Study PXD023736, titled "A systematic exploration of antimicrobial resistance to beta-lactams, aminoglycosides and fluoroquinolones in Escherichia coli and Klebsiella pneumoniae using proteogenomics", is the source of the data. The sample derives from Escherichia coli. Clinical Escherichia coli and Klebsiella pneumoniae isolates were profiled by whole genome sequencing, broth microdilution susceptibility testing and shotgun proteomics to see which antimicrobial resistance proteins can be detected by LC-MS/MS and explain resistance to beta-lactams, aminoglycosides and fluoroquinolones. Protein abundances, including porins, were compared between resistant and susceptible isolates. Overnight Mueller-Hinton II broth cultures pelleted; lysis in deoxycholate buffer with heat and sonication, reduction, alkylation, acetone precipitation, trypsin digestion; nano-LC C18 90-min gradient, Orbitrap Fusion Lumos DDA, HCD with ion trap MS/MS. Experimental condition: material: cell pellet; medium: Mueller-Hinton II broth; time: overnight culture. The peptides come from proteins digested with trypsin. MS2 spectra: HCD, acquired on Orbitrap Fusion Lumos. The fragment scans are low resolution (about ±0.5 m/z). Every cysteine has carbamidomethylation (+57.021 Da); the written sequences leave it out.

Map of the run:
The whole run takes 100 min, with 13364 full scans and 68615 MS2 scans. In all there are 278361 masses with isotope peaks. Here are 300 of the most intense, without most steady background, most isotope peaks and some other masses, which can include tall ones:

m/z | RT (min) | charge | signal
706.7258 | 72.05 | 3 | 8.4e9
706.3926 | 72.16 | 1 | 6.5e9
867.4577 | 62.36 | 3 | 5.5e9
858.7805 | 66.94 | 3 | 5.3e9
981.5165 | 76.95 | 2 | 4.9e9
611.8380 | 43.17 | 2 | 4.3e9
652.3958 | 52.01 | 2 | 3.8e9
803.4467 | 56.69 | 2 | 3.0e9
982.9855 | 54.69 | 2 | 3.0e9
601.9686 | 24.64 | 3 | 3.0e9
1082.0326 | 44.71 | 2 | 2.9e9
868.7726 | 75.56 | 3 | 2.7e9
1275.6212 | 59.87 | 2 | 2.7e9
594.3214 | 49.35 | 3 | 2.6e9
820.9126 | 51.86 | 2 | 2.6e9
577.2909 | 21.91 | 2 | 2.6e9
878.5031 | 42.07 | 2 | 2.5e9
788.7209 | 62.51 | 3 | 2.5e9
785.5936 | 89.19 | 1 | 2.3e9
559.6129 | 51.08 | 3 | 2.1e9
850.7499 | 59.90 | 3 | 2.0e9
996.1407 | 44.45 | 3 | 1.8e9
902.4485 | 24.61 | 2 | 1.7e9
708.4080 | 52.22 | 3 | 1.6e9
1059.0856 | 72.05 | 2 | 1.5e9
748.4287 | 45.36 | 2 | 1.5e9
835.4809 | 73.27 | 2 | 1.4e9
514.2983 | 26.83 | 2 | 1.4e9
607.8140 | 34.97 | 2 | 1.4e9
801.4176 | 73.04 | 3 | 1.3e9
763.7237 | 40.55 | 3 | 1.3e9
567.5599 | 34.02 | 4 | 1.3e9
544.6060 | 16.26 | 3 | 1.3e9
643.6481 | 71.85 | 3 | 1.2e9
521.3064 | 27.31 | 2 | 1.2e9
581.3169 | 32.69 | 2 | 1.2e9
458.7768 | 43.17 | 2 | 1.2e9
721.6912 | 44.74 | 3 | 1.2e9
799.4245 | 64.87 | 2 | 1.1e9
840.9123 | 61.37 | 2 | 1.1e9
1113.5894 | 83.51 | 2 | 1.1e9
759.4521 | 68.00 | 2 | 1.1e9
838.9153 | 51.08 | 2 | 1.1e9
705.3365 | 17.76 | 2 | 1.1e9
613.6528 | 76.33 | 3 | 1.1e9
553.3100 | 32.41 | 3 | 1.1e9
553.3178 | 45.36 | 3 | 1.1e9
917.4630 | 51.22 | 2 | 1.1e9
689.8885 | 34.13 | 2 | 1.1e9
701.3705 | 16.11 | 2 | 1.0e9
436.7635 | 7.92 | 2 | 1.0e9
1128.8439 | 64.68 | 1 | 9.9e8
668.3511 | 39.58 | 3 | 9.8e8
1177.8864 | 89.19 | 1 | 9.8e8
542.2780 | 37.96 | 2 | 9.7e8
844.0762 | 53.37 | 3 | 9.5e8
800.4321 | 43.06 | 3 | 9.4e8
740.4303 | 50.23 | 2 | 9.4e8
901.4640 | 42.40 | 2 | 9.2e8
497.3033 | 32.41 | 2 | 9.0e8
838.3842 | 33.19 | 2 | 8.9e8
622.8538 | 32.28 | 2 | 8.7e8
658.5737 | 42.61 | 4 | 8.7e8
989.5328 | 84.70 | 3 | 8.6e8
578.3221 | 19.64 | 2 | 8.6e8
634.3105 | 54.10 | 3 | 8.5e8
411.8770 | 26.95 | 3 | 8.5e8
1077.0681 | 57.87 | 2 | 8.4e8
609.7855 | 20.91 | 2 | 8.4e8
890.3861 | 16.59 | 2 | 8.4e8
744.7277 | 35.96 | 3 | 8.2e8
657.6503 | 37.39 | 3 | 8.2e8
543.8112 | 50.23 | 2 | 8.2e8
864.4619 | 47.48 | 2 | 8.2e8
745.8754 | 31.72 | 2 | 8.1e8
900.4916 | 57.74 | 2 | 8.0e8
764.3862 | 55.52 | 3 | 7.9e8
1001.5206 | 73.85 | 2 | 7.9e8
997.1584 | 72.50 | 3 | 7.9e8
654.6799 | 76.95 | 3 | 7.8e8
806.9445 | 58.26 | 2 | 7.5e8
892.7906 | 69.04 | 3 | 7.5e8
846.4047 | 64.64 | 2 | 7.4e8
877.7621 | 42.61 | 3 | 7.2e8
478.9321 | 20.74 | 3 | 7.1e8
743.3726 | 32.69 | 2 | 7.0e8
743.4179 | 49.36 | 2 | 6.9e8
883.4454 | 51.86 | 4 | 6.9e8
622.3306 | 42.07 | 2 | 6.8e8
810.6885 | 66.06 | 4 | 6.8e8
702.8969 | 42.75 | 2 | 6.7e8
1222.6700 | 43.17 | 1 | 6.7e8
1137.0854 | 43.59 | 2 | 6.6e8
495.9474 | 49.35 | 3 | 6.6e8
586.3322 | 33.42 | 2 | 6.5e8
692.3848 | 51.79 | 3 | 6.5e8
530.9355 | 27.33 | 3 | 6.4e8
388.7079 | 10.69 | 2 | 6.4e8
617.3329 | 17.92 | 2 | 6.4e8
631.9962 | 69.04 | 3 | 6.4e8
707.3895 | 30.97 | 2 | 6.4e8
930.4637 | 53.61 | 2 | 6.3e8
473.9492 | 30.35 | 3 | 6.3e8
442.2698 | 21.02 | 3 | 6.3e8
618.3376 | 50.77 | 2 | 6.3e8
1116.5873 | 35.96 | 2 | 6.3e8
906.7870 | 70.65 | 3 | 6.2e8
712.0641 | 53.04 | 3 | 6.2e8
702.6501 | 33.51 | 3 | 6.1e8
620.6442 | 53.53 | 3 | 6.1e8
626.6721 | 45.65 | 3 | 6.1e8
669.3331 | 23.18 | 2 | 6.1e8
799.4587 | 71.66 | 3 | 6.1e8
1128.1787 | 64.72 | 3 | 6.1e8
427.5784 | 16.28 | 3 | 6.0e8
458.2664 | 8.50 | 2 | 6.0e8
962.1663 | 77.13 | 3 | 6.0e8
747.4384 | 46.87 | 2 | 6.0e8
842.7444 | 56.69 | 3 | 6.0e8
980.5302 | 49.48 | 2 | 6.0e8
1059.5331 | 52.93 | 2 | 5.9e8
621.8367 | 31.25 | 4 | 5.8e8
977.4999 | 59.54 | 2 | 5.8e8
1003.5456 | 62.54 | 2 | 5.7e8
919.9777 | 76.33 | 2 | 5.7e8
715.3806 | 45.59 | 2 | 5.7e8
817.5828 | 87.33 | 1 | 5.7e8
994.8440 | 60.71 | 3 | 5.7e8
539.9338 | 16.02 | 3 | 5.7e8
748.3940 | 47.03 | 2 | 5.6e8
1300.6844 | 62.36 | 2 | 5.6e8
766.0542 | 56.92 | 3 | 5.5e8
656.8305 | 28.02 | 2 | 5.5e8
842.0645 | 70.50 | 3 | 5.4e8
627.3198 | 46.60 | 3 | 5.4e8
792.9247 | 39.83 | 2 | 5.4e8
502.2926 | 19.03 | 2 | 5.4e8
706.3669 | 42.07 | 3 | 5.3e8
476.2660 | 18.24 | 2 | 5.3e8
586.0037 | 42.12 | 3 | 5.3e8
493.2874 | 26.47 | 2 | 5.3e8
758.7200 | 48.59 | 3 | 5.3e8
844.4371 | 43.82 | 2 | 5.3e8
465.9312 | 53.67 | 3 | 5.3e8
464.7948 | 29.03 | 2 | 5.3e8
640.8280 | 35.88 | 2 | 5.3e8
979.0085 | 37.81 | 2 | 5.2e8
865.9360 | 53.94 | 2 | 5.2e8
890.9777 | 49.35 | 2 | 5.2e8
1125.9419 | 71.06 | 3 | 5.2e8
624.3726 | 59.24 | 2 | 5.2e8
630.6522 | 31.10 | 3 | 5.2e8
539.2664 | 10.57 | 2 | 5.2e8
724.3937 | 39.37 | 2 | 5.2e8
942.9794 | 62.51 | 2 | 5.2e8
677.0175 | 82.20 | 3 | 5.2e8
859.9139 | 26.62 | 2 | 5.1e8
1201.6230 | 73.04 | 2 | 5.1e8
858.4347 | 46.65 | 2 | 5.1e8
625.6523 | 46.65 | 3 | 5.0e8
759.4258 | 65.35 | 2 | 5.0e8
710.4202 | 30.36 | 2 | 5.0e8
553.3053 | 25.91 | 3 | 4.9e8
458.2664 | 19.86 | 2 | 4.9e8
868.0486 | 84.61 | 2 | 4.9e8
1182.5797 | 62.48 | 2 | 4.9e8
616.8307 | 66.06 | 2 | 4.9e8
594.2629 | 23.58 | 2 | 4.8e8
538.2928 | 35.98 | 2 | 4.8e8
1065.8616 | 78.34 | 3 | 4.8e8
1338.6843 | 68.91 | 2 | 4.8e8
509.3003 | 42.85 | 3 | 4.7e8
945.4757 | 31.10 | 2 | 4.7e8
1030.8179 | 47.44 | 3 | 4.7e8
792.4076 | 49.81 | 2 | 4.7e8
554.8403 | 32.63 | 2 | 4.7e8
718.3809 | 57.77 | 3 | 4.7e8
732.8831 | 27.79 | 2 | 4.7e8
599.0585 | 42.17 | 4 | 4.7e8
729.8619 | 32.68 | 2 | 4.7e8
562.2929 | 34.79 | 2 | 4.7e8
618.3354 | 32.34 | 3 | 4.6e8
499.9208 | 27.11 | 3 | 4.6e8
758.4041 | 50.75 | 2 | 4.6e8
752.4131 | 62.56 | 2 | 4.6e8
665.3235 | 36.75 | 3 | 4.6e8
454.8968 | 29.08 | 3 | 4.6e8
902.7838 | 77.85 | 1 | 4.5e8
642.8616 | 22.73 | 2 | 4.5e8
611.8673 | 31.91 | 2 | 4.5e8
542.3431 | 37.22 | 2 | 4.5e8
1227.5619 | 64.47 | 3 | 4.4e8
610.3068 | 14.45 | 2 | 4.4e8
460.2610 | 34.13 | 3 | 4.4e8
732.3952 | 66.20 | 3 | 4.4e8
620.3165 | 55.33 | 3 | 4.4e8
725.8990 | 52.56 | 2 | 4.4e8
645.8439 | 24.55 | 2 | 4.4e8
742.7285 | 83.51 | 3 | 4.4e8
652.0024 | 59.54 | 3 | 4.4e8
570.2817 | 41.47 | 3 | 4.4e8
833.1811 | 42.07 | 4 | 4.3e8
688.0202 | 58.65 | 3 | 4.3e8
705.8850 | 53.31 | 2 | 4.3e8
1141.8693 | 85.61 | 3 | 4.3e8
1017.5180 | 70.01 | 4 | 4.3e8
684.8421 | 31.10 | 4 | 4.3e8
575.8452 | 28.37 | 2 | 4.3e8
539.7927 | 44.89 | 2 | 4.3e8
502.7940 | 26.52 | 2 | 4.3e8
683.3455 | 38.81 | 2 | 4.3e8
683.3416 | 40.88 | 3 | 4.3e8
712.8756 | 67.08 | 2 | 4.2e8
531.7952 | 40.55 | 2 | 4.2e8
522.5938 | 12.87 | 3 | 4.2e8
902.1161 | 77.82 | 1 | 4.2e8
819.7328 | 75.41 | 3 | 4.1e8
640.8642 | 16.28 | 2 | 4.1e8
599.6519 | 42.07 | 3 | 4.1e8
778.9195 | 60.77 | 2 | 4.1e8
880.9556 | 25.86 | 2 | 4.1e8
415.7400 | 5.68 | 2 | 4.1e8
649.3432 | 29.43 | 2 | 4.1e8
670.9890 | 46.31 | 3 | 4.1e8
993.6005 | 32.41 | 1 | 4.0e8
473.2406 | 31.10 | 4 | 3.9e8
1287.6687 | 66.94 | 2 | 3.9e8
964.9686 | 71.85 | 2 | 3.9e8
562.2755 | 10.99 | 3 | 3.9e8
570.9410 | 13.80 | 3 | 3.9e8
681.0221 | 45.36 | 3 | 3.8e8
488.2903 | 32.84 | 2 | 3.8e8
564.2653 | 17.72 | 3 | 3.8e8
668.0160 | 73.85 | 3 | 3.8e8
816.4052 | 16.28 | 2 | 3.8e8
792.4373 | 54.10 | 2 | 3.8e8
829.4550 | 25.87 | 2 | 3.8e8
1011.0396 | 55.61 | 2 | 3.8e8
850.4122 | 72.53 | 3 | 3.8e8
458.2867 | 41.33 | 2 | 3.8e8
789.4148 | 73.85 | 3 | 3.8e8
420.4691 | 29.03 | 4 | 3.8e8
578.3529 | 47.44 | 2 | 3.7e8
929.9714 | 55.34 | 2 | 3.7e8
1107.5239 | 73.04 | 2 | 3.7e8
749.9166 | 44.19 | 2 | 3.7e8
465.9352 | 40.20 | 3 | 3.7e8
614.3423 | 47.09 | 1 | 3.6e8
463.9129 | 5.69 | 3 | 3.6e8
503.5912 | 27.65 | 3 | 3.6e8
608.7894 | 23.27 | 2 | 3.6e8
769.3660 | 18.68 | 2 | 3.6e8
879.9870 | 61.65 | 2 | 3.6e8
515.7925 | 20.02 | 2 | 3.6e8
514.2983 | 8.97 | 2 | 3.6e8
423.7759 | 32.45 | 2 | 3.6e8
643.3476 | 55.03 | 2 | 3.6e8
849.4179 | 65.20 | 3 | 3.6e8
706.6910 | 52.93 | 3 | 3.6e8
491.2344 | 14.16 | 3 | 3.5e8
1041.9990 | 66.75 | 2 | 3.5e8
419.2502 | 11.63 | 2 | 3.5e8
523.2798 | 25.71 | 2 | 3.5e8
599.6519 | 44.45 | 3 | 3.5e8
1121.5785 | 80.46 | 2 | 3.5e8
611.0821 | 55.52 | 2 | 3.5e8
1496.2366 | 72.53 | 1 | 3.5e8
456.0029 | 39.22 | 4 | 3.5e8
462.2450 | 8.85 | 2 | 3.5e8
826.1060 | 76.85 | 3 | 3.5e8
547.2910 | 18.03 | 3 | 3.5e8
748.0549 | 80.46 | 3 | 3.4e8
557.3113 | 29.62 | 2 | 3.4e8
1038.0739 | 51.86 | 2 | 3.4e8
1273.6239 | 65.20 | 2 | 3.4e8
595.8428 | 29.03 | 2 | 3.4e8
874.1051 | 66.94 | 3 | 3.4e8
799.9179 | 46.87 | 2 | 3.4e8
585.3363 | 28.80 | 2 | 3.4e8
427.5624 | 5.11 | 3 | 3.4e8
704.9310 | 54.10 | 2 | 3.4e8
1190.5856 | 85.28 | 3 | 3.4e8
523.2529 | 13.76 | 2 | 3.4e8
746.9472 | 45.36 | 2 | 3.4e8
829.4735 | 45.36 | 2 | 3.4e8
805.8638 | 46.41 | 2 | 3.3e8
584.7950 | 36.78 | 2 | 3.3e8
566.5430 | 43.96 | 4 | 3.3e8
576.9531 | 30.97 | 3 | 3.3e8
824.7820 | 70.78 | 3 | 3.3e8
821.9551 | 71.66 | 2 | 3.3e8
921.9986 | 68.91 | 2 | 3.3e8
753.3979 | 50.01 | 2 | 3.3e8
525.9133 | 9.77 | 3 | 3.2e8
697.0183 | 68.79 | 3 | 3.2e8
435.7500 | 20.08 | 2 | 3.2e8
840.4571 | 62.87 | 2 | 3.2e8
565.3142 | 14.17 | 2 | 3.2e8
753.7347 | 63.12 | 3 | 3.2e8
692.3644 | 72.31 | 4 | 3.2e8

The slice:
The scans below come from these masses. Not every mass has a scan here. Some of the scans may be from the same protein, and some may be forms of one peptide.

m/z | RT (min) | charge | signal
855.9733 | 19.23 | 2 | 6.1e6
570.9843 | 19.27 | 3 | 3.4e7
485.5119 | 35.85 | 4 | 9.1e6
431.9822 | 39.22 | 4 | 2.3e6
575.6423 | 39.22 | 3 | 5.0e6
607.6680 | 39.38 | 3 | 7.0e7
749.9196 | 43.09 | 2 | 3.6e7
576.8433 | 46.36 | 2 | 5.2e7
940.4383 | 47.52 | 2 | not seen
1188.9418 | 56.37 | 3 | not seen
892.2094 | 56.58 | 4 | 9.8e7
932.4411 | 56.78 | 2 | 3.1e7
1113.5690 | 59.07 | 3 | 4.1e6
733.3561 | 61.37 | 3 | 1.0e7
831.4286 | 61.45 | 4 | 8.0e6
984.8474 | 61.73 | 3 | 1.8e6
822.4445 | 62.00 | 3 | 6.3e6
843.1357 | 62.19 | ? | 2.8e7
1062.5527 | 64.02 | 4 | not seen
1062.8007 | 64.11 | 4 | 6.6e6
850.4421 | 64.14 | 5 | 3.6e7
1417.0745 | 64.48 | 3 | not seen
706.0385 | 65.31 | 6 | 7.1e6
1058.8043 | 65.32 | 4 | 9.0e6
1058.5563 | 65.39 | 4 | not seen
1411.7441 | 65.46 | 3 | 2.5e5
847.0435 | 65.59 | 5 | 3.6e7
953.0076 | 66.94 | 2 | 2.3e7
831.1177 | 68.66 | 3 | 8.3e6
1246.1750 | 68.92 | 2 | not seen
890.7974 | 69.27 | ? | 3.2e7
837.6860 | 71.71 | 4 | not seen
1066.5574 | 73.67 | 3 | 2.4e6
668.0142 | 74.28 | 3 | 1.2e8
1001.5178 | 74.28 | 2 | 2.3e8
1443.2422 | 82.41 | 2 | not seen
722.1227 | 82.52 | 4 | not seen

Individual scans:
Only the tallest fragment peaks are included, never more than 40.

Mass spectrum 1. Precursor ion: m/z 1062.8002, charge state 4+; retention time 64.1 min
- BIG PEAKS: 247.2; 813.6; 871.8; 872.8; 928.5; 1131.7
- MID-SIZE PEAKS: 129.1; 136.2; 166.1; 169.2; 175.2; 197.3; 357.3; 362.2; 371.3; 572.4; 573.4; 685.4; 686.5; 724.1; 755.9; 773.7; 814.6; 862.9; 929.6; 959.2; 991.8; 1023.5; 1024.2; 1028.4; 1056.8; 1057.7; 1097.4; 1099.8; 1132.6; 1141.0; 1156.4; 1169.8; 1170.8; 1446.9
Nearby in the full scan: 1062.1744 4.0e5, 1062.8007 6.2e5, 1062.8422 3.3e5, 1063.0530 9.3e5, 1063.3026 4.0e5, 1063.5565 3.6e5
Sequence: VM(+15.99)VTSHLGRPTEGEYNEEFSLLPVVNYLKDKLSN(+0.98)PVR, probability 50% / VM(+15.99)VTSHLGRPTEGEYNEEFSLLPVVNYLKDKLSNPVR picked at isotope +1, probability 25% / VM(+15.99)VTSHLGRPTEGEYN(+0.98)EEFSLLPVVNYLKDKLSNPVR, probability 10%
Marked peaks, taking the likeliest candidate: 175.2 y1, 371.3 y3, 928.5 y16++, 247.2 b2, 755.9 b14++, 959.2 b17++, 1023.5 b18++, 1097.4 b19++, 1141.0 b20++, 1131.7 b20-H2O++, 136.2 imm(Y)

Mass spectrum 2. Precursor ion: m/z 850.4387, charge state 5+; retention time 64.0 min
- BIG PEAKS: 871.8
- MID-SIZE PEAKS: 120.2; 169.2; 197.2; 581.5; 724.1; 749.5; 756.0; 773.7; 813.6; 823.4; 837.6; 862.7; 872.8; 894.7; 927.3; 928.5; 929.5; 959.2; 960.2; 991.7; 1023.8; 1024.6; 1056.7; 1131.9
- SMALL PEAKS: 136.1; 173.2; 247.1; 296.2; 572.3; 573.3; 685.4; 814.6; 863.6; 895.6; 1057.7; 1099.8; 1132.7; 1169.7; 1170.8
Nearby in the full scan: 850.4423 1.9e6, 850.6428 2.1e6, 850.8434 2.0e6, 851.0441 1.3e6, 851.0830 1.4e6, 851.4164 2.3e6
Sequence: VM(+15.99)VTSHLGRPTEGEYN(+0.98)EEFSLLPVVNYLKDKLSNPVR, probability 20% / VM(+15.99)VTSHLGRPTEGEYNEEFSLLPVVN(+0.98)YLKDKLSNPVR, probability 15% / VM(+15.99)VTSHLGRPTEGEYNEEFSLLPVVNYLKDKLSN(+0.98)PVR, probability 15%
These differ only in where the modification sits.
Marked peaks, taking the likeliest candidate: 572.3 y5, 685.4 y6, 813.6 y7, 928.5 y8, 1056.7 y9, 1169.7 y10, 724.1 y12++, 773.7 y13++, 871.8 y15++, 247.1 b2, 756.0 b14++, 837.6 b15++, 1023.8 b18++, 823.4 b8-H2O or y14++, 120.2 imm(F), 136.1 imm(Y), 814.6 y7 isotope, 929.5 y8 isotope, 1057.7 y9 isotope, 1170.8 y10 isotope

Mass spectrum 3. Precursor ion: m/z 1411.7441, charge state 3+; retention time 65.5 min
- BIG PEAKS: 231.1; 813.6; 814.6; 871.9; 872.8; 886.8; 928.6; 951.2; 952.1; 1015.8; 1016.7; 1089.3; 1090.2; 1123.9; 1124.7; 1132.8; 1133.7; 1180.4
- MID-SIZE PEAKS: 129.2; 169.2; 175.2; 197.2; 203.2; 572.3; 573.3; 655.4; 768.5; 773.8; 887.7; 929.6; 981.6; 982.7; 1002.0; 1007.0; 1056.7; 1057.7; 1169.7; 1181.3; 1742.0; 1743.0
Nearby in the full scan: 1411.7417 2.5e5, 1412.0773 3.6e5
Sequence: VMVTSHLGRPTEGEYNEEFSLLPVVNYLKDKLSNPVR picked at isotope +2, probability 55% / VMVTSHLGRPTEGEYN(+0.98)EEFSLLPVVNYLKDKLSNPVR picked at isotope +1, probability 25% / VMVTSHLGRPTEGEYNEEFSLLPVVN(+0.98)YLKDKLSNPVR picked at isotope +1, probability 5%
Deamidation and a 13C precursor both add about 1 Da.
Marked peaks, taking the likeliest candidate: 175.2 y1, 572.3 y5, 813.6 y7, 928.6 y8, 1056.7 y9, 1169.7 y10, 773.8 y13++, 1742.0 y15, 231.1 b2, 655.4 b6, 768.5 b7, 981.6 b9, 886.8 b16++, 951.2 b17++, 1015.8 b18++, 1089.3 b19++, 1132.8 b20++, 1180.4 b21-H2O++, 203.2 a2, 814.6 y7 isotope, 929.6 y8 isotope, 982.7 b9 isotope

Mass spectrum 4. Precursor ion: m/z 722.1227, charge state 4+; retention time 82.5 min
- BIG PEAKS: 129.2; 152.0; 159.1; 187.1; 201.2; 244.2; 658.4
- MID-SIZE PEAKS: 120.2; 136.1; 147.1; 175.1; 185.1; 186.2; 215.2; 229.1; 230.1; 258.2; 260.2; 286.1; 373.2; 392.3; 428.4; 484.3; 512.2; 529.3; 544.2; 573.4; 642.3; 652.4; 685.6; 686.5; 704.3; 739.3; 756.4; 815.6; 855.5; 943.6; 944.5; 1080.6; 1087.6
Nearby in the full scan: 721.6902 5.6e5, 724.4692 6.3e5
Sequence: SVN(+0.98)DVKADEQILDIGDASAQELAEILK, probability 55% / SVNDVKADEQ(+0.98)ILDIGDASAQELAEILK, probability 20%
These differ only in where the modification sits.
Marked peaks, taking the likeliest candidate: 147.1 y1, 260.2 y2, 373.2 y3, 573.4 y5, 686.5 y6, 815.6 y7, 943.6 y8, 187.1 b2, 1087.6 b10, 544.2 b10++, 129.2 y1-H2O, 484.3 y4-H2O, 159.1 a2, 944.5 y8 isotope

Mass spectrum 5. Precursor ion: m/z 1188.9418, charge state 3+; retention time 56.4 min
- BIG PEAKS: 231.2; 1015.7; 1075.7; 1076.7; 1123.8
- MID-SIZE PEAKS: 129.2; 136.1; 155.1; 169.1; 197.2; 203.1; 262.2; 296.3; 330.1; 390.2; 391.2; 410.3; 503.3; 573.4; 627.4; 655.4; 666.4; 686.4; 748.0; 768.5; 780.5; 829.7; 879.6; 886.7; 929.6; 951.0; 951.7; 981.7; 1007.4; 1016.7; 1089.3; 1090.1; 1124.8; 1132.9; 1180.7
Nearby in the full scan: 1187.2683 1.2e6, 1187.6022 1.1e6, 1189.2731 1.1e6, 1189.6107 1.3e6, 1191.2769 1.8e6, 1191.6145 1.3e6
Sequence: VMVTSHLGRPTEGEYNEEFSLLPVVNYLKDK, probability 99%
Marked peaks: 262.2 y2, 390.2 y3, 503.3 y4, 666.4 y5, 780.5 y6, 879.6 y7, 1075.7 y9, 231.2 b2, 330.1 b3, 655.4 b6, 768.5 b7, 981.7 b9, 748.0 b14++, 829.7 b15++, 886.7 b16++, 951.0 b17++, 1015.7 b18++, 1089.3 b19++, 1132.9 b20++, 129.2 y1-H2O, 1123.8 b20-H2O++, 203.1 a2, 136.1 imm(Y), 1076.7 y9 isotope

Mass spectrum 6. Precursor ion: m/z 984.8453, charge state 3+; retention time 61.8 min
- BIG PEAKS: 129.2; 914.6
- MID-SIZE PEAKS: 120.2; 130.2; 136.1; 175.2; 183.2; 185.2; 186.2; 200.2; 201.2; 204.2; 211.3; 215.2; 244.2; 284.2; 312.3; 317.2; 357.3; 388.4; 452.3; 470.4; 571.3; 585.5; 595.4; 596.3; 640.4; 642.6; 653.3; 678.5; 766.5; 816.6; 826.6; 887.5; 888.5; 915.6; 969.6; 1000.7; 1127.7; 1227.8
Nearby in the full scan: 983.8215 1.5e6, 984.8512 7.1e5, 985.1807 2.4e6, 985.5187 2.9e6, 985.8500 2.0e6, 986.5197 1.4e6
Sequence: AQASTHGIGKFADVACAGPLLAAELDALGK, probability 90%
Marked peaks: 204.2 y2, 317.2 y3, 388.4 y4, 816.6 y8, 887.5 y9, 1000.7 y10, 200.2 b2, 136.1 b3++, 596.3 b6, 653.3 b7, 766.5 b8, 585.5 b12++, 129.2 y1-H2O, 186.2 y2-H2O, 183.2 b2-NH3, 120.2 imm(F), 888.5 y9 isotope

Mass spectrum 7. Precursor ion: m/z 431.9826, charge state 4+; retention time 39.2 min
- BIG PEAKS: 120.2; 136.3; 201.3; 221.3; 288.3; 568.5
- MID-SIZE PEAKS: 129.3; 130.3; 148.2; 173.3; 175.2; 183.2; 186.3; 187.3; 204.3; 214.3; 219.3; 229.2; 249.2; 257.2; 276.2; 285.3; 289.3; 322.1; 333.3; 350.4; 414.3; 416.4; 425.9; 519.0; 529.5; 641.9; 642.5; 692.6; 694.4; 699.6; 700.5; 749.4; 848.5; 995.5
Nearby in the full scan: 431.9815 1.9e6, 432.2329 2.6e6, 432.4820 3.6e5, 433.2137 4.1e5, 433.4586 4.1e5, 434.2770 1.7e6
Sequence: DLITFVADRPGHDLR, probability 99%
Marked peaks: 175.2 y1, 288.3 y2, 694.4 y6, 425.9 y7++, 519.0 y9++, 568.5 y10++, 641.9 y11++, 692.6 y12++, 749.4 y13++, 229.2 b2, 201.3 a2, 120.2 imm(F)

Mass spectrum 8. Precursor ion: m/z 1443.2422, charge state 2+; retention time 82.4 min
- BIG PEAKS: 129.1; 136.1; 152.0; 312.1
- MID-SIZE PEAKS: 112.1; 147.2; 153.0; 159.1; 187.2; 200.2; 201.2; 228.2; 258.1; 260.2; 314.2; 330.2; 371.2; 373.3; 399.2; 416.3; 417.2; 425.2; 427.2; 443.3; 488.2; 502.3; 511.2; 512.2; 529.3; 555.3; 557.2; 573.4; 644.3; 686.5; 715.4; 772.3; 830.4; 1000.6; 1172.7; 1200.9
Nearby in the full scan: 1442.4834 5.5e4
Sequence: SVN(+0.98)DVKADEQILDIGDASAQELAEILK, probability 90%
Marked peaks: 147.2 y1, 260.2 y2, 373.3 y3, 502.3 y4, 573.4 y5, 686.5 y6, 1172.7 y11, 187.2 b2, 417.2 b4, 644.3 b6, 715.4 b7, 830.4 b8, 129.1 y1-H2O, 555.3 y5-H2O, 399.2 b4-H2O, 159.1 a2, 488.2 a5

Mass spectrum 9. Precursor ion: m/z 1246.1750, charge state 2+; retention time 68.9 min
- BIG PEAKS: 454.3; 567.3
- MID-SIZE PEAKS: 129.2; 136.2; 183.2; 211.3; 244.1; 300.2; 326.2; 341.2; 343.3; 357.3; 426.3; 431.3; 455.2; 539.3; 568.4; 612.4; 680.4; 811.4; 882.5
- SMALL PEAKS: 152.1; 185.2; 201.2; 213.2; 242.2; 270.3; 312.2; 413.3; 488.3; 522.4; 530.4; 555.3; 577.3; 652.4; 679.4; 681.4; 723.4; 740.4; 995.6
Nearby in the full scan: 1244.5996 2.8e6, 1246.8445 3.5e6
Sequence: (+26.02)-IADQLIVGGGIANTFIAAQGHDVGK, probability 90%
Marked peaks: 555.3 y5, 612.4 y6, 740.4 y7, 811.4 y8, 882.5 y9, 995.6 y10, 679.4 y13++, 211.3 b2, 326.2 b3, 454.3 b4, 567.3 b5, 680.4 b6, 129.2 y1-H2O, 723.4 y7-NH3, 183.2 a2, 426.3 a4, 539.3 a5, 652.4 a6, 455.2 b4 isotope, 568.4 b5 isotope, 681.4 b6 isotope

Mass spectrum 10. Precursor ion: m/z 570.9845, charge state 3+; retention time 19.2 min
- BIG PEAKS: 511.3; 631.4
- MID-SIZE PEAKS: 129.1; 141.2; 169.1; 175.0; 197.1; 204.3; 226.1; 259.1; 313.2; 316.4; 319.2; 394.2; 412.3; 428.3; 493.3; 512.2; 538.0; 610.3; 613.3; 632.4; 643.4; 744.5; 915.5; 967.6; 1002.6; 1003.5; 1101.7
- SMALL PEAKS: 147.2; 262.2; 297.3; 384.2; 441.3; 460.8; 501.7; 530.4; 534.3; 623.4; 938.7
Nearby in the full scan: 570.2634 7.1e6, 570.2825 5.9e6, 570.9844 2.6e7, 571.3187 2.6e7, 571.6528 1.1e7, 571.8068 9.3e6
Sequence: VPAGSVVVSGNLPSKDGK, probability 99%
Marked peaks: 147.2 y1, 204.3 y2, 319.2 y3, 534.3 y5, 631.4 y6, 316.4 y6++, 744.5 y7, 915.5 y9, 1002.6 y10, 501.7 y10++, 1101.7 y11, 538.0 y17+++, 197.1 b2, 412.3 b5, 511.3 b6, 610.3 b7, 967.6 b11, 129.1 y1-H2O, 613.3 y6-H2O, 394.2 b5-H2O, 169.1 a2, 512.2 b6 isotope, 632.4 y6 isotope, 1003.5 y10 isotope

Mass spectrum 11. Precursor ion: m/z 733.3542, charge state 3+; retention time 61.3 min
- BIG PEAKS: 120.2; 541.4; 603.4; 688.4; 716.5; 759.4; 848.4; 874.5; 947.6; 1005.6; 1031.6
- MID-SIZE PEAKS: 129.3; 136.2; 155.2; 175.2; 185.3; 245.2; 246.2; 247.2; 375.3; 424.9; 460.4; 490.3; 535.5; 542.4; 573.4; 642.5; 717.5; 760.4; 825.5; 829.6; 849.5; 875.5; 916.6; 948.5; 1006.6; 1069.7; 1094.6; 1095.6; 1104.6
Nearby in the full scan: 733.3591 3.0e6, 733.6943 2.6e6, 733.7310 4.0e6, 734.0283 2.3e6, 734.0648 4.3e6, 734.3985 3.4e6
Sequence: (+26.02)-KYAALCDVFVMDAFGTAHR, probability 55%
Marked peaks: 175.2 y1, 541.4 y5, 688.4 y6, 759.4 y7, 874.5 y8, 1005.6 y9, 1104.6 y10, 155.2 b1, 460.4 b4, 573.4 b5, 848.4 b7, 424.9 b7++, 947.6 b8, 1094.6 b9, 829.6 b14++, 120.2 imm(F), 136.2 imm(Y), 542.4 y5 isotope, 760.4 y7 isotope, 849.5 b7 isotope, 875.5 y8 isotope, 948.5 b8 isotope, 1006.6 y9 isotope, 1095.6 b9 isotope

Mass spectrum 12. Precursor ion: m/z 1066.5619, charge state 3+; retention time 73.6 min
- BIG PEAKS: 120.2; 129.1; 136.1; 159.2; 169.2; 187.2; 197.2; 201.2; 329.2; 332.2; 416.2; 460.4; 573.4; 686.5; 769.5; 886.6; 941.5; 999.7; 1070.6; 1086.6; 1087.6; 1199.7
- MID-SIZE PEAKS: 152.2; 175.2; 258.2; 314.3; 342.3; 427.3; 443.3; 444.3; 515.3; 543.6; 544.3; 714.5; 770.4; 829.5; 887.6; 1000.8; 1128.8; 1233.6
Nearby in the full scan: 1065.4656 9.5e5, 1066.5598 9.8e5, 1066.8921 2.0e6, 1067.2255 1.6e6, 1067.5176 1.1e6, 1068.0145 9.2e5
Sequence: SVNDVKADEQILDIGDASAQELAEILKNAK, probability 99%
Marked peaks: 332.2 y3, 460.4 y4, 573.4 y5, 686.5 y6, 886.6 y8, 999.7 y9, 1128.8 y10, 187.2 b2, 416.2 b4, 515.3 b5, 714.5 b7, 1086.6 b10, 1199.7 b11, 129.1 y1-H2O, 314.3 y3-H2O, 169.2 b2-H2O, 941.5 b9-NH3, 159.2 a2, 829.5 b8 or y16++, 887.6 y8 isotope, 1000.8 y9 isotope, 1087.6 b10 isotope

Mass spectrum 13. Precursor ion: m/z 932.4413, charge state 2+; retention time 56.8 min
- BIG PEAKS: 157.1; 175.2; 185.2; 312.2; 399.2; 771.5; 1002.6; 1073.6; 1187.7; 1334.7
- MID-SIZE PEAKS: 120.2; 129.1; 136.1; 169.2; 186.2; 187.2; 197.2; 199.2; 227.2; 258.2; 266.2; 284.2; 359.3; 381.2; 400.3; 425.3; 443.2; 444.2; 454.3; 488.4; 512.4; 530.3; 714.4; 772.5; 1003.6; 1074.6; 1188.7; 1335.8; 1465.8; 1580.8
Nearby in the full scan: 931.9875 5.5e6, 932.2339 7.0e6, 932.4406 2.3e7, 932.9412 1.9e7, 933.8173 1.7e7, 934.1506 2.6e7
Sequence: SPVDMFNAACGPESLIR, probability 99%
Marked peaks: 175.2 y1, 488.4 y4, 714.4 y6, 771.5 y7, 1002.6 y9, 1073.6 y10, 1187.7 y11, 1334.7 y12, 1465.8 y13, 1580.8 y14, 185.2 b2, 284.2 b3, 399.2 b4, 530.3 b5, 266.2 b3-H2O, 381.2 b4-H2O, 512.4 b5-H2O, 157.1 a2, 120.2 imm(F), 400.3 b4 isotope, 772.5 y7 isotope, 1003.6 y9 isotope, 1074.6 y10 isotope, 1188.7 y11 isotope, 1335.8 y12 isotope

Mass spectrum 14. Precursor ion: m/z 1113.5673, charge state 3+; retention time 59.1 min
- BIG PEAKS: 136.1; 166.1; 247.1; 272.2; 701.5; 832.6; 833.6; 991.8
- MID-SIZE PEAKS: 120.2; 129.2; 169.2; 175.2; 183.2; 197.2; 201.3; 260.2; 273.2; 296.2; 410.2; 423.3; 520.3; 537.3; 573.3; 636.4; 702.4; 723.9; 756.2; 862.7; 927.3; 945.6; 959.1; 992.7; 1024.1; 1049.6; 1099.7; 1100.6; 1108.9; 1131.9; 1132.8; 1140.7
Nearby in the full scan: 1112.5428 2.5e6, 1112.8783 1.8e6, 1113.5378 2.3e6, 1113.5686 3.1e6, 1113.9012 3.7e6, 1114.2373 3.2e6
Sequence: VM(+15.99)VTSHLGRPTEGEYNEEFSLLPVVNYLK picked at isotope +1, probability 35%
Marked peaks: 260.2 y2, 423.3 y3, 537.3 y4, 636.4 y5, 832.6 y7, 945.6 y8, 573.3 y10++, 247.1 b2, 756.2 b14++, 959.1 b17++, 1140.7 b20++, 129.2 y1-H2O, 520.3 y4-NH3, 120.2 imm(F), 136.1 imm(Y), 833.6 y7 isotope

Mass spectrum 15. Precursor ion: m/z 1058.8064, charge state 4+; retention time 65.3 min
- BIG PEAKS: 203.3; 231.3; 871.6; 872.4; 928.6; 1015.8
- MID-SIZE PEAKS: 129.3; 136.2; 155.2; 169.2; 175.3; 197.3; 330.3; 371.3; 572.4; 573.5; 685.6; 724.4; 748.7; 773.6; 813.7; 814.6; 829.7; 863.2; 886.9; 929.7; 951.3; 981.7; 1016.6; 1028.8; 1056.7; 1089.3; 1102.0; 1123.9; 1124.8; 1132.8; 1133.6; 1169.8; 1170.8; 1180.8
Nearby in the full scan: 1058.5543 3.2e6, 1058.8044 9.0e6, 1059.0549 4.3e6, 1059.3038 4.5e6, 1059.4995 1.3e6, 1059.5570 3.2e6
Sequence: VMVTSHLGRPTEGEYNEEFSLLPVVNYLKDKLSNPVR picked at isotope +1, probability 45% / VMVTSHLGRPTEGEYN(+0.98)EEFSLLPVVNYLKDKLSNPVR, probability 25%
Marked peaks, taking the likeliest candidate: 175.3 y1, 371.3 y3, 572.4 y5, 685.6 y6, 813.7 y7, 928.6 y8, 1056.7 y9, 1169.8 y10, 773.6 y13++, 871.6 y15++, 1102.0 y19++, 231.3 b2, 330.3 b3, 981.7 b9, 829.7 b15++, 951.3 b17++, 1015.8 b18++, 1089.3 b19++, 1132.8 b20++, 1123.9 b20-H2O++, 203.3 a2, 136.2 imm(Y), 814.6 y7 isotope, 929.7 y8 isotope, 1170.8 y10 isotope

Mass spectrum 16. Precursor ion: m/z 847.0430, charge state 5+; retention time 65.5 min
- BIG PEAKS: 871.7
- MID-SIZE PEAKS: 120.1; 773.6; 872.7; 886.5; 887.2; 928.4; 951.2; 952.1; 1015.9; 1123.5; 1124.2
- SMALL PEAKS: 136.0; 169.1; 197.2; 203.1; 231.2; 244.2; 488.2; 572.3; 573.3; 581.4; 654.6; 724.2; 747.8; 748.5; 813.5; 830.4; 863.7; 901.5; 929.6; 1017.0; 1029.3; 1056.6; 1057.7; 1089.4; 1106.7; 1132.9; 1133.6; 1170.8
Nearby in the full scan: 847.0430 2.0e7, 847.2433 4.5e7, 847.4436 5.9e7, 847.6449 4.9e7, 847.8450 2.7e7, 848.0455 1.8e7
Against scan 5, this peptide measures about 666.38 Da heavier. Recurring here: that scan's b2, b14++, b16++, b17++, b18++, b19++ and b20++. Moved by the same mass: scan 5's y2 to 928.4 (y8 here), y3 to 1056.6 (y9 here).
Sequence: VMVTSHLGRPTEGEYNEEFSLLPVVNYLKDKLSNPVR, probability 90%
Marked peaks: 572.3 y5, 813.5 y7, 928.4 y8, 1056.6 y9, 724.2 y12++, 773.6 y13++, 871.7 y15++, 231.2 b2, 747.8 b14++, 886.5 b16++, 951.2 b17++, 1015.9 b18++, 1089.4 b19++, 1132.9 b20++, 1123.5 b20-H2O++, 203.1 a2, 120.1 imm(F), 136.0 imm(Y), 929.6 y8 isotope

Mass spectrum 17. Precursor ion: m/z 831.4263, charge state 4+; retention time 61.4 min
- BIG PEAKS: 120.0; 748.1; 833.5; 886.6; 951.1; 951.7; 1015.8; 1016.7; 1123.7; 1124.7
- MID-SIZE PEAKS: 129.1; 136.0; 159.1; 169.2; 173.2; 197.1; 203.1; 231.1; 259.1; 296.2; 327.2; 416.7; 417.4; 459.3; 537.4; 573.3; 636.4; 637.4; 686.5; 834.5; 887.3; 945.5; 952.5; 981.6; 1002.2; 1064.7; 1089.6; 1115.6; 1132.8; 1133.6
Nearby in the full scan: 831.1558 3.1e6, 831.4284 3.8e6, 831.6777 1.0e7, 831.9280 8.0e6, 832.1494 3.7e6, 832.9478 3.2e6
Sequence: VMVTSHLGRPTEGEYNEEFSLLPVVNYLK picked at isotope +1, probability 45% / VMVTSHLGRPTEGEYN(+0.98)EEFSLLPVVNYLK, probability 35%
Deamidation and a 13C precursor both add about 1 Da.
Marked peaks, taking the likeliest candidate: 537.4 y4, 636.4 y5, 416.7 y7++, 945.5 y8, 573.3 y10++, 231.1 b2, 981.6 b9, 748.1 b14++, 886.6 b16++, 951.1 b17++, 1015.8 b18++, 1132.8 b20++, 129.1 y1-H2O, 1123.7 b20-H2O++, 203.1 a2, 120.0 imm(F), 136.0 imm(Y)

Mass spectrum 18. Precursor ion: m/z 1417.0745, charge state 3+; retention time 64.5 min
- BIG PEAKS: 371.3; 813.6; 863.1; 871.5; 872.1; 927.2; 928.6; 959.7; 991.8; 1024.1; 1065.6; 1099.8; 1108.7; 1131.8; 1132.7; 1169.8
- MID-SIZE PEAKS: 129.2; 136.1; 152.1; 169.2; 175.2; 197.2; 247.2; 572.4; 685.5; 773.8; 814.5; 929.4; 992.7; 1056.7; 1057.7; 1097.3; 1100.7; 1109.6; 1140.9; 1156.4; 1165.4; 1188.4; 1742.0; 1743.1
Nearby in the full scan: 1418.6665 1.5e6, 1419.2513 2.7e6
Sequence: VM(+15.99)VTSHLGRPTEGEYNEEFSLLPVVNYLKDKLSNPVR picked at isotope +2, probability 50% / VM(+15.99)VTSHLGRPTEGEYN(+0.98)EEFSLLPVVNYLKDKLSNPVR picked at isotope +1, probability 40%
Deamidation and a 13C precursor both add about 1 Da.
Marked peaks, taking the likeliest candidate: 175.2 y1, 371.3 y3, 572.4 y5, 685.5 y6, 813.6 y7, 928.6 y8, 1056.7 y9, 1169.8 y10, 1742.0 y15, 247.2 b2, 1097.3 b19++, 1140.9 b20++, 1131.8 b20-H2O++, 1188.4 b31+++ or b21-H2O++, 136.1 imm(Y), 814.5 y7 isotope, 929.4 y8 isotope, 1057.7 y9 isotope, 1743.1 y15 isotope

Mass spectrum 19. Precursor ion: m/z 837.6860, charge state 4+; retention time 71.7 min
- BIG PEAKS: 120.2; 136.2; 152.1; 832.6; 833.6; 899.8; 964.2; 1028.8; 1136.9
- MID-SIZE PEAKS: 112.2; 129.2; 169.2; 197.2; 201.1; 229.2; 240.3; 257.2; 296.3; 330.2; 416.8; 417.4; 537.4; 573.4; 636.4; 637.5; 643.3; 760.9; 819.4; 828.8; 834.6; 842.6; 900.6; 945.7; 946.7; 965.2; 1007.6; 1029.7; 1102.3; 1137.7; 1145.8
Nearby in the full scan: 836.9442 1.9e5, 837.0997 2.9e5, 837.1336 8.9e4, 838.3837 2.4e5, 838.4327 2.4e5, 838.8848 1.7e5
Sequence: none found

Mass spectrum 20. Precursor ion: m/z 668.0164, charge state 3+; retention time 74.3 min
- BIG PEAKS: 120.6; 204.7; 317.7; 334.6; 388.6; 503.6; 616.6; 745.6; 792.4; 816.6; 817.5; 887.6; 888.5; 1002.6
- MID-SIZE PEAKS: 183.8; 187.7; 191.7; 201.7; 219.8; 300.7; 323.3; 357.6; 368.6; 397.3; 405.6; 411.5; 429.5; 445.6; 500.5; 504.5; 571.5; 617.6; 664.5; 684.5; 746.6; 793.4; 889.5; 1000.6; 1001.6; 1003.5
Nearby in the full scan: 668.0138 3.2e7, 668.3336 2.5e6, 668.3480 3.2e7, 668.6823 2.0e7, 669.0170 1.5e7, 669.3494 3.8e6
Against scan 6, this peptide measures about 950.49 Da lighter. Recurring here: scan 6's y4, y8, y9 and y10.
Sequence: FADVACAGPLLAAELDALGK, probability 99%
Marked peaks: 388.6 y4, 503.6 y5, 616.6 y6, 745.6 y7, 816.6 y8, 887.6 y9, 1000.6 y10, 664.5 b6, 368.6 b7++, 792.4 b8, 445.6 b9++, 1002.6 b10, 617.6 y6 isotope, 746.6 y7 isotope, 793.4 b8 isotope, 817.5 y8 isotope, 888.5 y9 isotope, 1001.6 y10 isotope, 1003.5 b10 isotope

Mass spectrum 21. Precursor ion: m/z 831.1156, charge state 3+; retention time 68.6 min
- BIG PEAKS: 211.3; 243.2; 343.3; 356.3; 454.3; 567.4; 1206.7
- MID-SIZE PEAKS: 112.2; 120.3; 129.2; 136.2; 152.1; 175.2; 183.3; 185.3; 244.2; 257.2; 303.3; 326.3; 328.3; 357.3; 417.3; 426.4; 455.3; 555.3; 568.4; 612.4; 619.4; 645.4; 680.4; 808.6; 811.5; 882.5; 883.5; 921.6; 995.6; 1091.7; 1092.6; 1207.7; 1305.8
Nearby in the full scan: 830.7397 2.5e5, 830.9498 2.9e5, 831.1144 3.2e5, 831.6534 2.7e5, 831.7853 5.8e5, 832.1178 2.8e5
Sequence: (+26.02)-IADQLIVGGGIANTFIAAQGHDVGK, probability 40%
Marked peaks: 303.3 y3, 152.1 y3++, 555.3 y5, 612.4 y6, 811.5 y8, 882.5 y9, 995.6 y10, 211.3 b2, 326.3 b3, 454.3 b4, 567.4 b5, 680.4 b6, 129.2 y1-H2O, 112.2 a1, 183.3 a2, 426.4 a4, 808.6 a8, 120.3 imm(F), 455.3 b4 isotope, 568.4 b5 isotope, 883.5 y9 isotope

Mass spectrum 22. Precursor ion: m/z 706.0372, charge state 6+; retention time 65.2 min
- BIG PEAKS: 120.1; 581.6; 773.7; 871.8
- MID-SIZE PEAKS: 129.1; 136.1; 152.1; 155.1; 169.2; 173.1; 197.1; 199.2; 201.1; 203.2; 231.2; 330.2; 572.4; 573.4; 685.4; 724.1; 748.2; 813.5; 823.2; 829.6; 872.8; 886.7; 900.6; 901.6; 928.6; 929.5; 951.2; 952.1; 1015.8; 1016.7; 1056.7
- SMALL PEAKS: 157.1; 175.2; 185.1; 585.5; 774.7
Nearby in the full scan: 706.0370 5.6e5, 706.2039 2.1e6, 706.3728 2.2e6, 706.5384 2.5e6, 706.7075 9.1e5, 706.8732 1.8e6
Same neutral mass as scan 16, in a different charge state and at about the same time. Recurring here: scan 16's b18++, y5, y7, y8, y9, y12++, y13++ and y15++.
Sequence: VMVTSHLGRPTEGEYNEEFSLLPVVNYLKDKLSNPVR, probability 99%
Marked peaks: 175.2 y1, 572.4 y5, 685.4 y6, 813.5 y7, 928.6 y8, 1056.7 y9, 585.5 y10++, 724.1 y12++, 773.7 y13++, 823.2 y14++, 871.8 y15++, 231.2 b2, 330.2 b3, 748.2 b14++, 829.6 b15++, 886.7 b16++, 951.2 b17++, 1015.8 b18++, 203.2 a2, 120.1 imm(F), 136.1 imm(Y), 929.5 y8 isotope

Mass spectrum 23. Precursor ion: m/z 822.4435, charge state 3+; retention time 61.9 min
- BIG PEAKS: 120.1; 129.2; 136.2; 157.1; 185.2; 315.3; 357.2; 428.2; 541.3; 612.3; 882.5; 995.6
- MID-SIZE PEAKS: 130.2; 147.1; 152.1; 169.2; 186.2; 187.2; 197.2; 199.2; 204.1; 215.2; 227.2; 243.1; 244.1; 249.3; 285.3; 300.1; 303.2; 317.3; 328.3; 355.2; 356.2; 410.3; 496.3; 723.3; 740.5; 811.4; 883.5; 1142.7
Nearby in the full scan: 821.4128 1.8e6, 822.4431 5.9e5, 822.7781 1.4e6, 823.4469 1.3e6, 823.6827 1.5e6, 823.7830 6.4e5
Relative to scan 9, this peptide measures about 26.03 Da lighter. Recurring here: scan 9's y6, y7, y8, y9 and y10. Moved by the same mass: scan 9's b2 to 185.2, b3 to 300.1, b4 to 428.2, b5 to 541.3.
Sequence: IADQLIVGGGIANTFIAAQGHDVGK, probability 99%
Marked peaks: 147.1 y1, 204.1 y2, 303.2 y3, 152.1 y3++, 612.3 y6, 740.5 y7, 811.4 y8, 882.5 y9, 995.6 y10, 1142.7 y11, 185.2 b2, 300.1 b3, 428.2 b4, 541.3 b5, 129.2 y1-H2O, 285.3 y3-H2O, 723.3 y7-NH3, 157.1 a2, 120.1 imm(F), 883.5 y9 isotope

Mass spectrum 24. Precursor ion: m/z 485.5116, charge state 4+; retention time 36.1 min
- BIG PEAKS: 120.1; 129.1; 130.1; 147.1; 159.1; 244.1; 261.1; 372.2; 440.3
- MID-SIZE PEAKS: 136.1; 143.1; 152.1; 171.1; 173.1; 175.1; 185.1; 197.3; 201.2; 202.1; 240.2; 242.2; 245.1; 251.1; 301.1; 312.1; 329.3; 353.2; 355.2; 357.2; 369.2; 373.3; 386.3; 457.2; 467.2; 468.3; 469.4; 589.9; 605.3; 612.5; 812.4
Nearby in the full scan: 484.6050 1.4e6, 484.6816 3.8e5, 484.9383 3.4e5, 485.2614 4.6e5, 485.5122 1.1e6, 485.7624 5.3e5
Sequence: SYGDRLLIDDLSFSIPK, probability 45% / VAEKIDGQWVTHQWLK picked at isotope +1, probability 10%
Marked peaks, taking the likeliest candidate: 147.1 y1, 244.1 y2, 357.2 y3, 251.1 b2, 129.1 y1-H2O, 120.1 imm(F), 136.1 imm(Y)

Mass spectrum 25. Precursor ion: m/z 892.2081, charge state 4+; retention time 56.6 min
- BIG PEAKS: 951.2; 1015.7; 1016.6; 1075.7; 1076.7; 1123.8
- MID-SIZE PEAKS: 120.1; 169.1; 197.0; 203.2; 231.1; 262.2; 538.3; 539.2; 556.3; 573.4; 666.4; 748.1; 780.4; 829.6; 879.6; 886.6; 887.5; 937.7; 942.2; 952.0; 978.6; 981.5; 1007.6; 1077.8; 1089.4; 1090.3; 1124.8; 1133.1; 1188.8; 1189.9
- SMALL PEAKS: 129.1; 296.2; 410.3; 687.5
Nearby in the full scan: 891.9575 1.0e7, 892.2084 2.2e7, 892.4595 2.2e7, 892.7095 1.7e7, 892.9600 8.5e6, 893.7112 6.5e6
Sequence: VMVTSHLGRPTEGEYNEEFSLLPVVNYLKDK picked at isotope +1, probability 75% / VMVTSHLGRPTEGEYN(+0.98)EEFSLLPVVNYLKDK, probability 15%
Marked peaks, taking the likeliest candidate: 262.2 y2, 666.4 y5, 780.4 y6, 879.6 y7, 978.6 y8, 1075.7 y9, 538.3 y9++, 1188.8 y10, 231.1 b2, 981.5 b9, 748.1 b14++, 829.6 b15++, 886.6 b16++, 951.2 b17++, 1015.7 b18++, 1089.4 b19++, 129.1 y1-H2O, 942.2 b17-H2O++, 1123.8 b20-H2O++, 203.2 a2, 120.1 imm(F), 1076.7 y9 isotope, 1189.9 y10 isotope

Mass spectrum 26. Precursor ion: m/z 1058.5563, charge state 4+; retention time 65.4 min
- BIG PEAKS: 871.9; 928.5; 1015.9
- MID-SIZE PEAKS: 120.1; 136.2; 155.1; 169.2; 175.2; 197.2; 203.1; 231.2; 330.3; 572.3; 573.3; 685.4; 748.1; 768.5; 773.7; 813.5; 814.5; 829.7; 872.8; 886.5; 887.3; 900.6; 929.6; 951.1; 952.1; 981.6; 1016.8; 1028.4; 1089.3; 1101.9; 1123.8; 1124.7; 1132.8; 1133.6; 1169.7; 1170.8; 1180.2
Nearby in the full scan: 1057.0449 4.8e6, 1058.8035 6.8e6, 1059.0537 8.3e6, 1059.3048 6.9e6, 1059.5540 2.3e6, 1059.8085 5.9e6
Same neutral mass as scan 22, at another charge and at about the same time. The peaks in common include that scan's b18++, y1, y5, y6, y7, y8, y13++ and y15++.
Sequence: VMVTSHLGRPTEGEYNEEFSLLPVVNYLKDKLSNPVR, probability 99%
Marked peaks: 175.2 y1, 572.3 y5, 685.4 y6, 813.5 y7, 928.5 y8, 1169.7 y10, 773.7 y13++, 871.9 y15++, 1028.4 y18++, 1101.9 y19++, 231.2 b2, 330.3 b3, 768.5 b7, 981.6 b9, 748.1 b14++, 829.7 b15++, 886.5 b16++, 951.1 b17++, 1015.9 b18++, 1089.3 b19++, 1132.8 b20++, 1123.8 b20-H2O++, 1180.2 b21-H2O++, 203.1 a2, 120.1 imm(F), 136.2 imm(Y), 814.5 y7 isotope, 929.6 y8 isotope, 1170.8 y10 isotope

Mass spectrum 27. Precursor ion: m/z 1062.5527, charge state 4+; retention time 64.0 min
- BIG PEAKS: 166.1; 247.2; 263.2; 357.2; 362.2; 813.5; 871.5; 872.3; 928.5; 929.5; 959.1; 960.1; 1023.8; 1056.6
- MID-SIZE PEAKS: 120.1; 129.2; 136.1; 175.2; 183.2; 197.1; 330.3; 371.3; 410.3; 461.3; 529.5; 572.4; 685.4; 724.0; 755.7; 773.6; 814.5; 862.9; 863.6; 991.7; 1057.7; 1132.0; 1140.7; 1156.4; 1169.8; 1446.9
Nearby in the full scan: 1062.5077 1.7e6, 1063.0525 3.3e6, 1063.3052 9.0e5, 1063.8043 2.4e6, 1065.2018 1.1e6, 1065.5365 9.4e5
Relative to scan 26, this peptide measures about 15.99 Da heavier. Recurring here: that scan's y1, y5, y6, y7, y8, y10, y13++ and y15++. Shifted by that mass, divided by the ion's charge: that scan's b2 to 247.2, b17++ to 959.1, b18++ to 1023.8, b20++ to 1140.7.
Sequence: VM(+15.99)VTSHLGRPTEGEYNEEFSLLPVVNYLKDKLSNPVR, probability 90%
Marked peaks: 175.2 y1, 371.3 y3, 572.4 y5, 685.4 y6, 813.5 y7, 928.5 y8, 1056.6 y9, 1169.8 y10, 1446.9 y12, 724.0 y12++, 773.6 y13++, 871.5 y15++, 247.2 b2, 959.1 b17++, 1023.8 b18++, 1140.7 b20++, 120.1 imm(F), 136.1 imm(Y), 814.5 y7 isotope, 929.5 y8 isotope, 1057.7 y9 isotope

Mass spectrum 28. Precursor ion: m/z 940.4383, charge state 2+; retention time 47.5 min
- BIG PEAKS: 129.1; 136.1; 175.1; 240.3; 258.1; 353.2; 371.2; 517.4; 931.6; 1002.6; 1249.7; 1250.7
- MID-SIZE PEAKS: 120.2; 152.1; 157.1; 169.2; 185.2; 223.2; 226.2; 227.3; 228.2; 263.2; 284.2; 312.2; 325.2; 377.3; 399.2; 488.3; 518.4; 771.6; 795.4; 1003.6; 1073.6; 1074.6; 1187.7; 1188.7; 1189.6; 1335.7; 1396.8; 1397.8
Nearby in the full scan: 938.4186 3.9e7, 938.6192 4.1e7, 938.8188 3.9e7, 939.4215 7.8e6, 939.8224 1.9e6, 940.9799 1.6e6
Relative to scan 13, this peptide measures about 15.99 Da heavier. The peaks in common include scan 13's b3, b4, y1, y4, y7, y9, y10 and y11.
Sequence: SPVDM(+15.99)FNAACGPESLIR, probability 99%
Marked peaks: 175.1 y1, 488.3 y4, 771.6 y7, 1002.6 y9, 1073.6 y10, 1187.7 y11, 185.2 b2, 284.2 b3, 399.2 b4, 157.1 a2, 120.2 imm(F), 1003.6 y9 isotope, 1074.6 y10 isotope, 1188.7 y11 isotope

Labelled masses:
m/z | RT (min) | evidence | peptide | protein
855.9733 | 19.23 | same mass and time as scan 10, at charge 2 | VPAGSVVVSGNLPSKDGK | dapD
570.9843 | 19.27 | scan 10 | VPAGSVVVSGNLPSKDGK | dapD
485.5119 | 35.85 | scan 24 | SYGDRLLIDDLSFSIPK (only a guess) | -
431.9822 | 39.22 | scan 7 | DLITFVADRPGHDLR | rffG
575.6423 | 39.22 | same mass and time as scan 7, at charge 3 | DLITFVADRPGHDLR | rffG
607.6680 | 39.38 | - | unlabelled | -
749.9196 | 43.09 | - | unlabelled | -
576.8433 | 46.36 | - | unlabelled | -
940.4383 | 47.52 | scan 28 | SPVDM(+15.99)FNAACGPESLIR | yagU
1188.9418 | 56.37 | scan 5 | VMVTSHLGRPTEGEYNEEFSLLPVVNYLKDK | pgk
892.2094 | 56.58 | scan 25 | VMVTSHLGRPTEGEYNEEFSLLPVVNYLKDK picked at isotope +1 (modification uncertain) | pgk
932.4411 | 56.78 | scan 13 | SPVDMFNAACGPESLIR | yagU
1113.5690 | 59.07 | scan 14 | VM(+15.99)VTSHLGRPTEGEYNEEFSLLPVVNYLK picked at isotope +1 (only a guess) | pgk, if the peptide is right
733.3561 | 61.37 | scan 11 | (+26.02)-KYAALCDVFVMDAFGTAHR (uncertain) | pgk, if the peptide is right
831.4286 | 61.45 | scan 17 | VMVTSHLGRPTEGEYNEEFSLLPVVNYLK picked at isotope +1 (only a guess) | pgk, if the peptide is right
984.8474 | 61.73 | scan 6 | AQASTHGIGKFADVACAGPLLAAELDALGK | pgk
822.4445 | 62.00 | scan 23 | IADQLIVGGGIANTFIAAQGHDVGK | pgk
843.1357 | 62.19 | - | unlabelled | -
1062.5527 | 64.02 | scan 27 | VM(+15.99)VTSHLGRPTEGEYNEEFSLLPVVNYLKDKLSNPVR | pgk
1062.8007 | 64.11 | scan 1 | VM(+15.99)VTSHLGRPTEGEYNEEFSLLPVVNYLKDKLSN(+0.98)PVR (only a guess) | pgk, if the peptide is right
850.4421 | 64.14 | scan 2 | VM(+15.99)VTSHLGRPTEGEYN(+0.98)EEFSLLPVVNYLKDKLSNPVR (only a guess) | pgk, if the peptide is right
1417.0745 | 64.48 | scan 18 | VM(+15.99)VTSHLGRPTEGEYNEEFSLLPVVNYLKDKLSNPVR picked at isotope +2 (uncertain) | pgk
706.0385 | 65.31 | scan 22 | VMVTSHLGRPTEGEYNEEFSLLPVVNYLKDKLSNPVR | pgk
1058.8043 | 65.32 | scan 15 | VMVTSHLGRPTEGEYNEEFSLLPVVNYLKDKLSNPVR picked at isotope +1 (only a guess) | pgk, if the peptide is right
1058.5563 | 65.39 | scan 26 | VMVTSHLGRPTEGEYNEEFSLLPVVNYLKDKLSNPVR | pgk
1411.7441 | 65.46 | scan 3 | VMVTSHLGRPTEGEYNEEFSLLPVVNYLKDKLSNPVR picked at isotope +2 (uncertain) | pgk
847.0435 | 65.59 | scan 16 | VMVTSHLGRPTEGEYNEEFSLLPVVNYLKDKLSNPVR | pgk
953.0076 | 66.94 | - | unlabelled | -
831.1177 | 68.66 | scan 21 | (+26.02)-IADQLIVGGGIANTFIAAQGHDVGK (only a guess) | pgk, if the peptide is right
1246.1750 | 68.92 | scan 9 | (+26.02)-IADQLIVGGGIANTFIAAQGHDVGK | pgk
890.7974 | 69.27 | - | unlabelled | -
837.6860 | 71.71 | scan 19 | unlabelled | -
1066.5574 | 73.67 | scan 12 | SVNDVKADEQILDIGDASAQELAEILKNAK | pgk
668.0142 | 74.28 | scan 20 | FADVACAGPLLAAELDALGK | pgk
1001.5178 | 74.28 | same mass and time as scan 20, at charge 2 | FADVACAGPLLAAELDALGK | pgk
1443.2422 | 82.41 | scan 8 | SVN(+0.98)DVKADEQILDIGDASAQELAEILK | pgk
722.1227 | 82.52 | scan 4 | SVN(+0.98)DVKADEQILDIGDASAQELAEILK (uncertain) | pgk, if the peptide is right

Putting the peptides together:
- Scans 3, 5, 6, 8, 9, 12, 16, 18, 20, 22, 23, 25, 26 and 27: 7 peptides of Phosphoglycerate kinase (pgk, Q8XD03). These scans cover residues 54-90, 147-176, 207-231 and 273-302 of its 387 residues. Scans 1, 2, 4, 11, 14, 15, 17 and 21 may belong here too.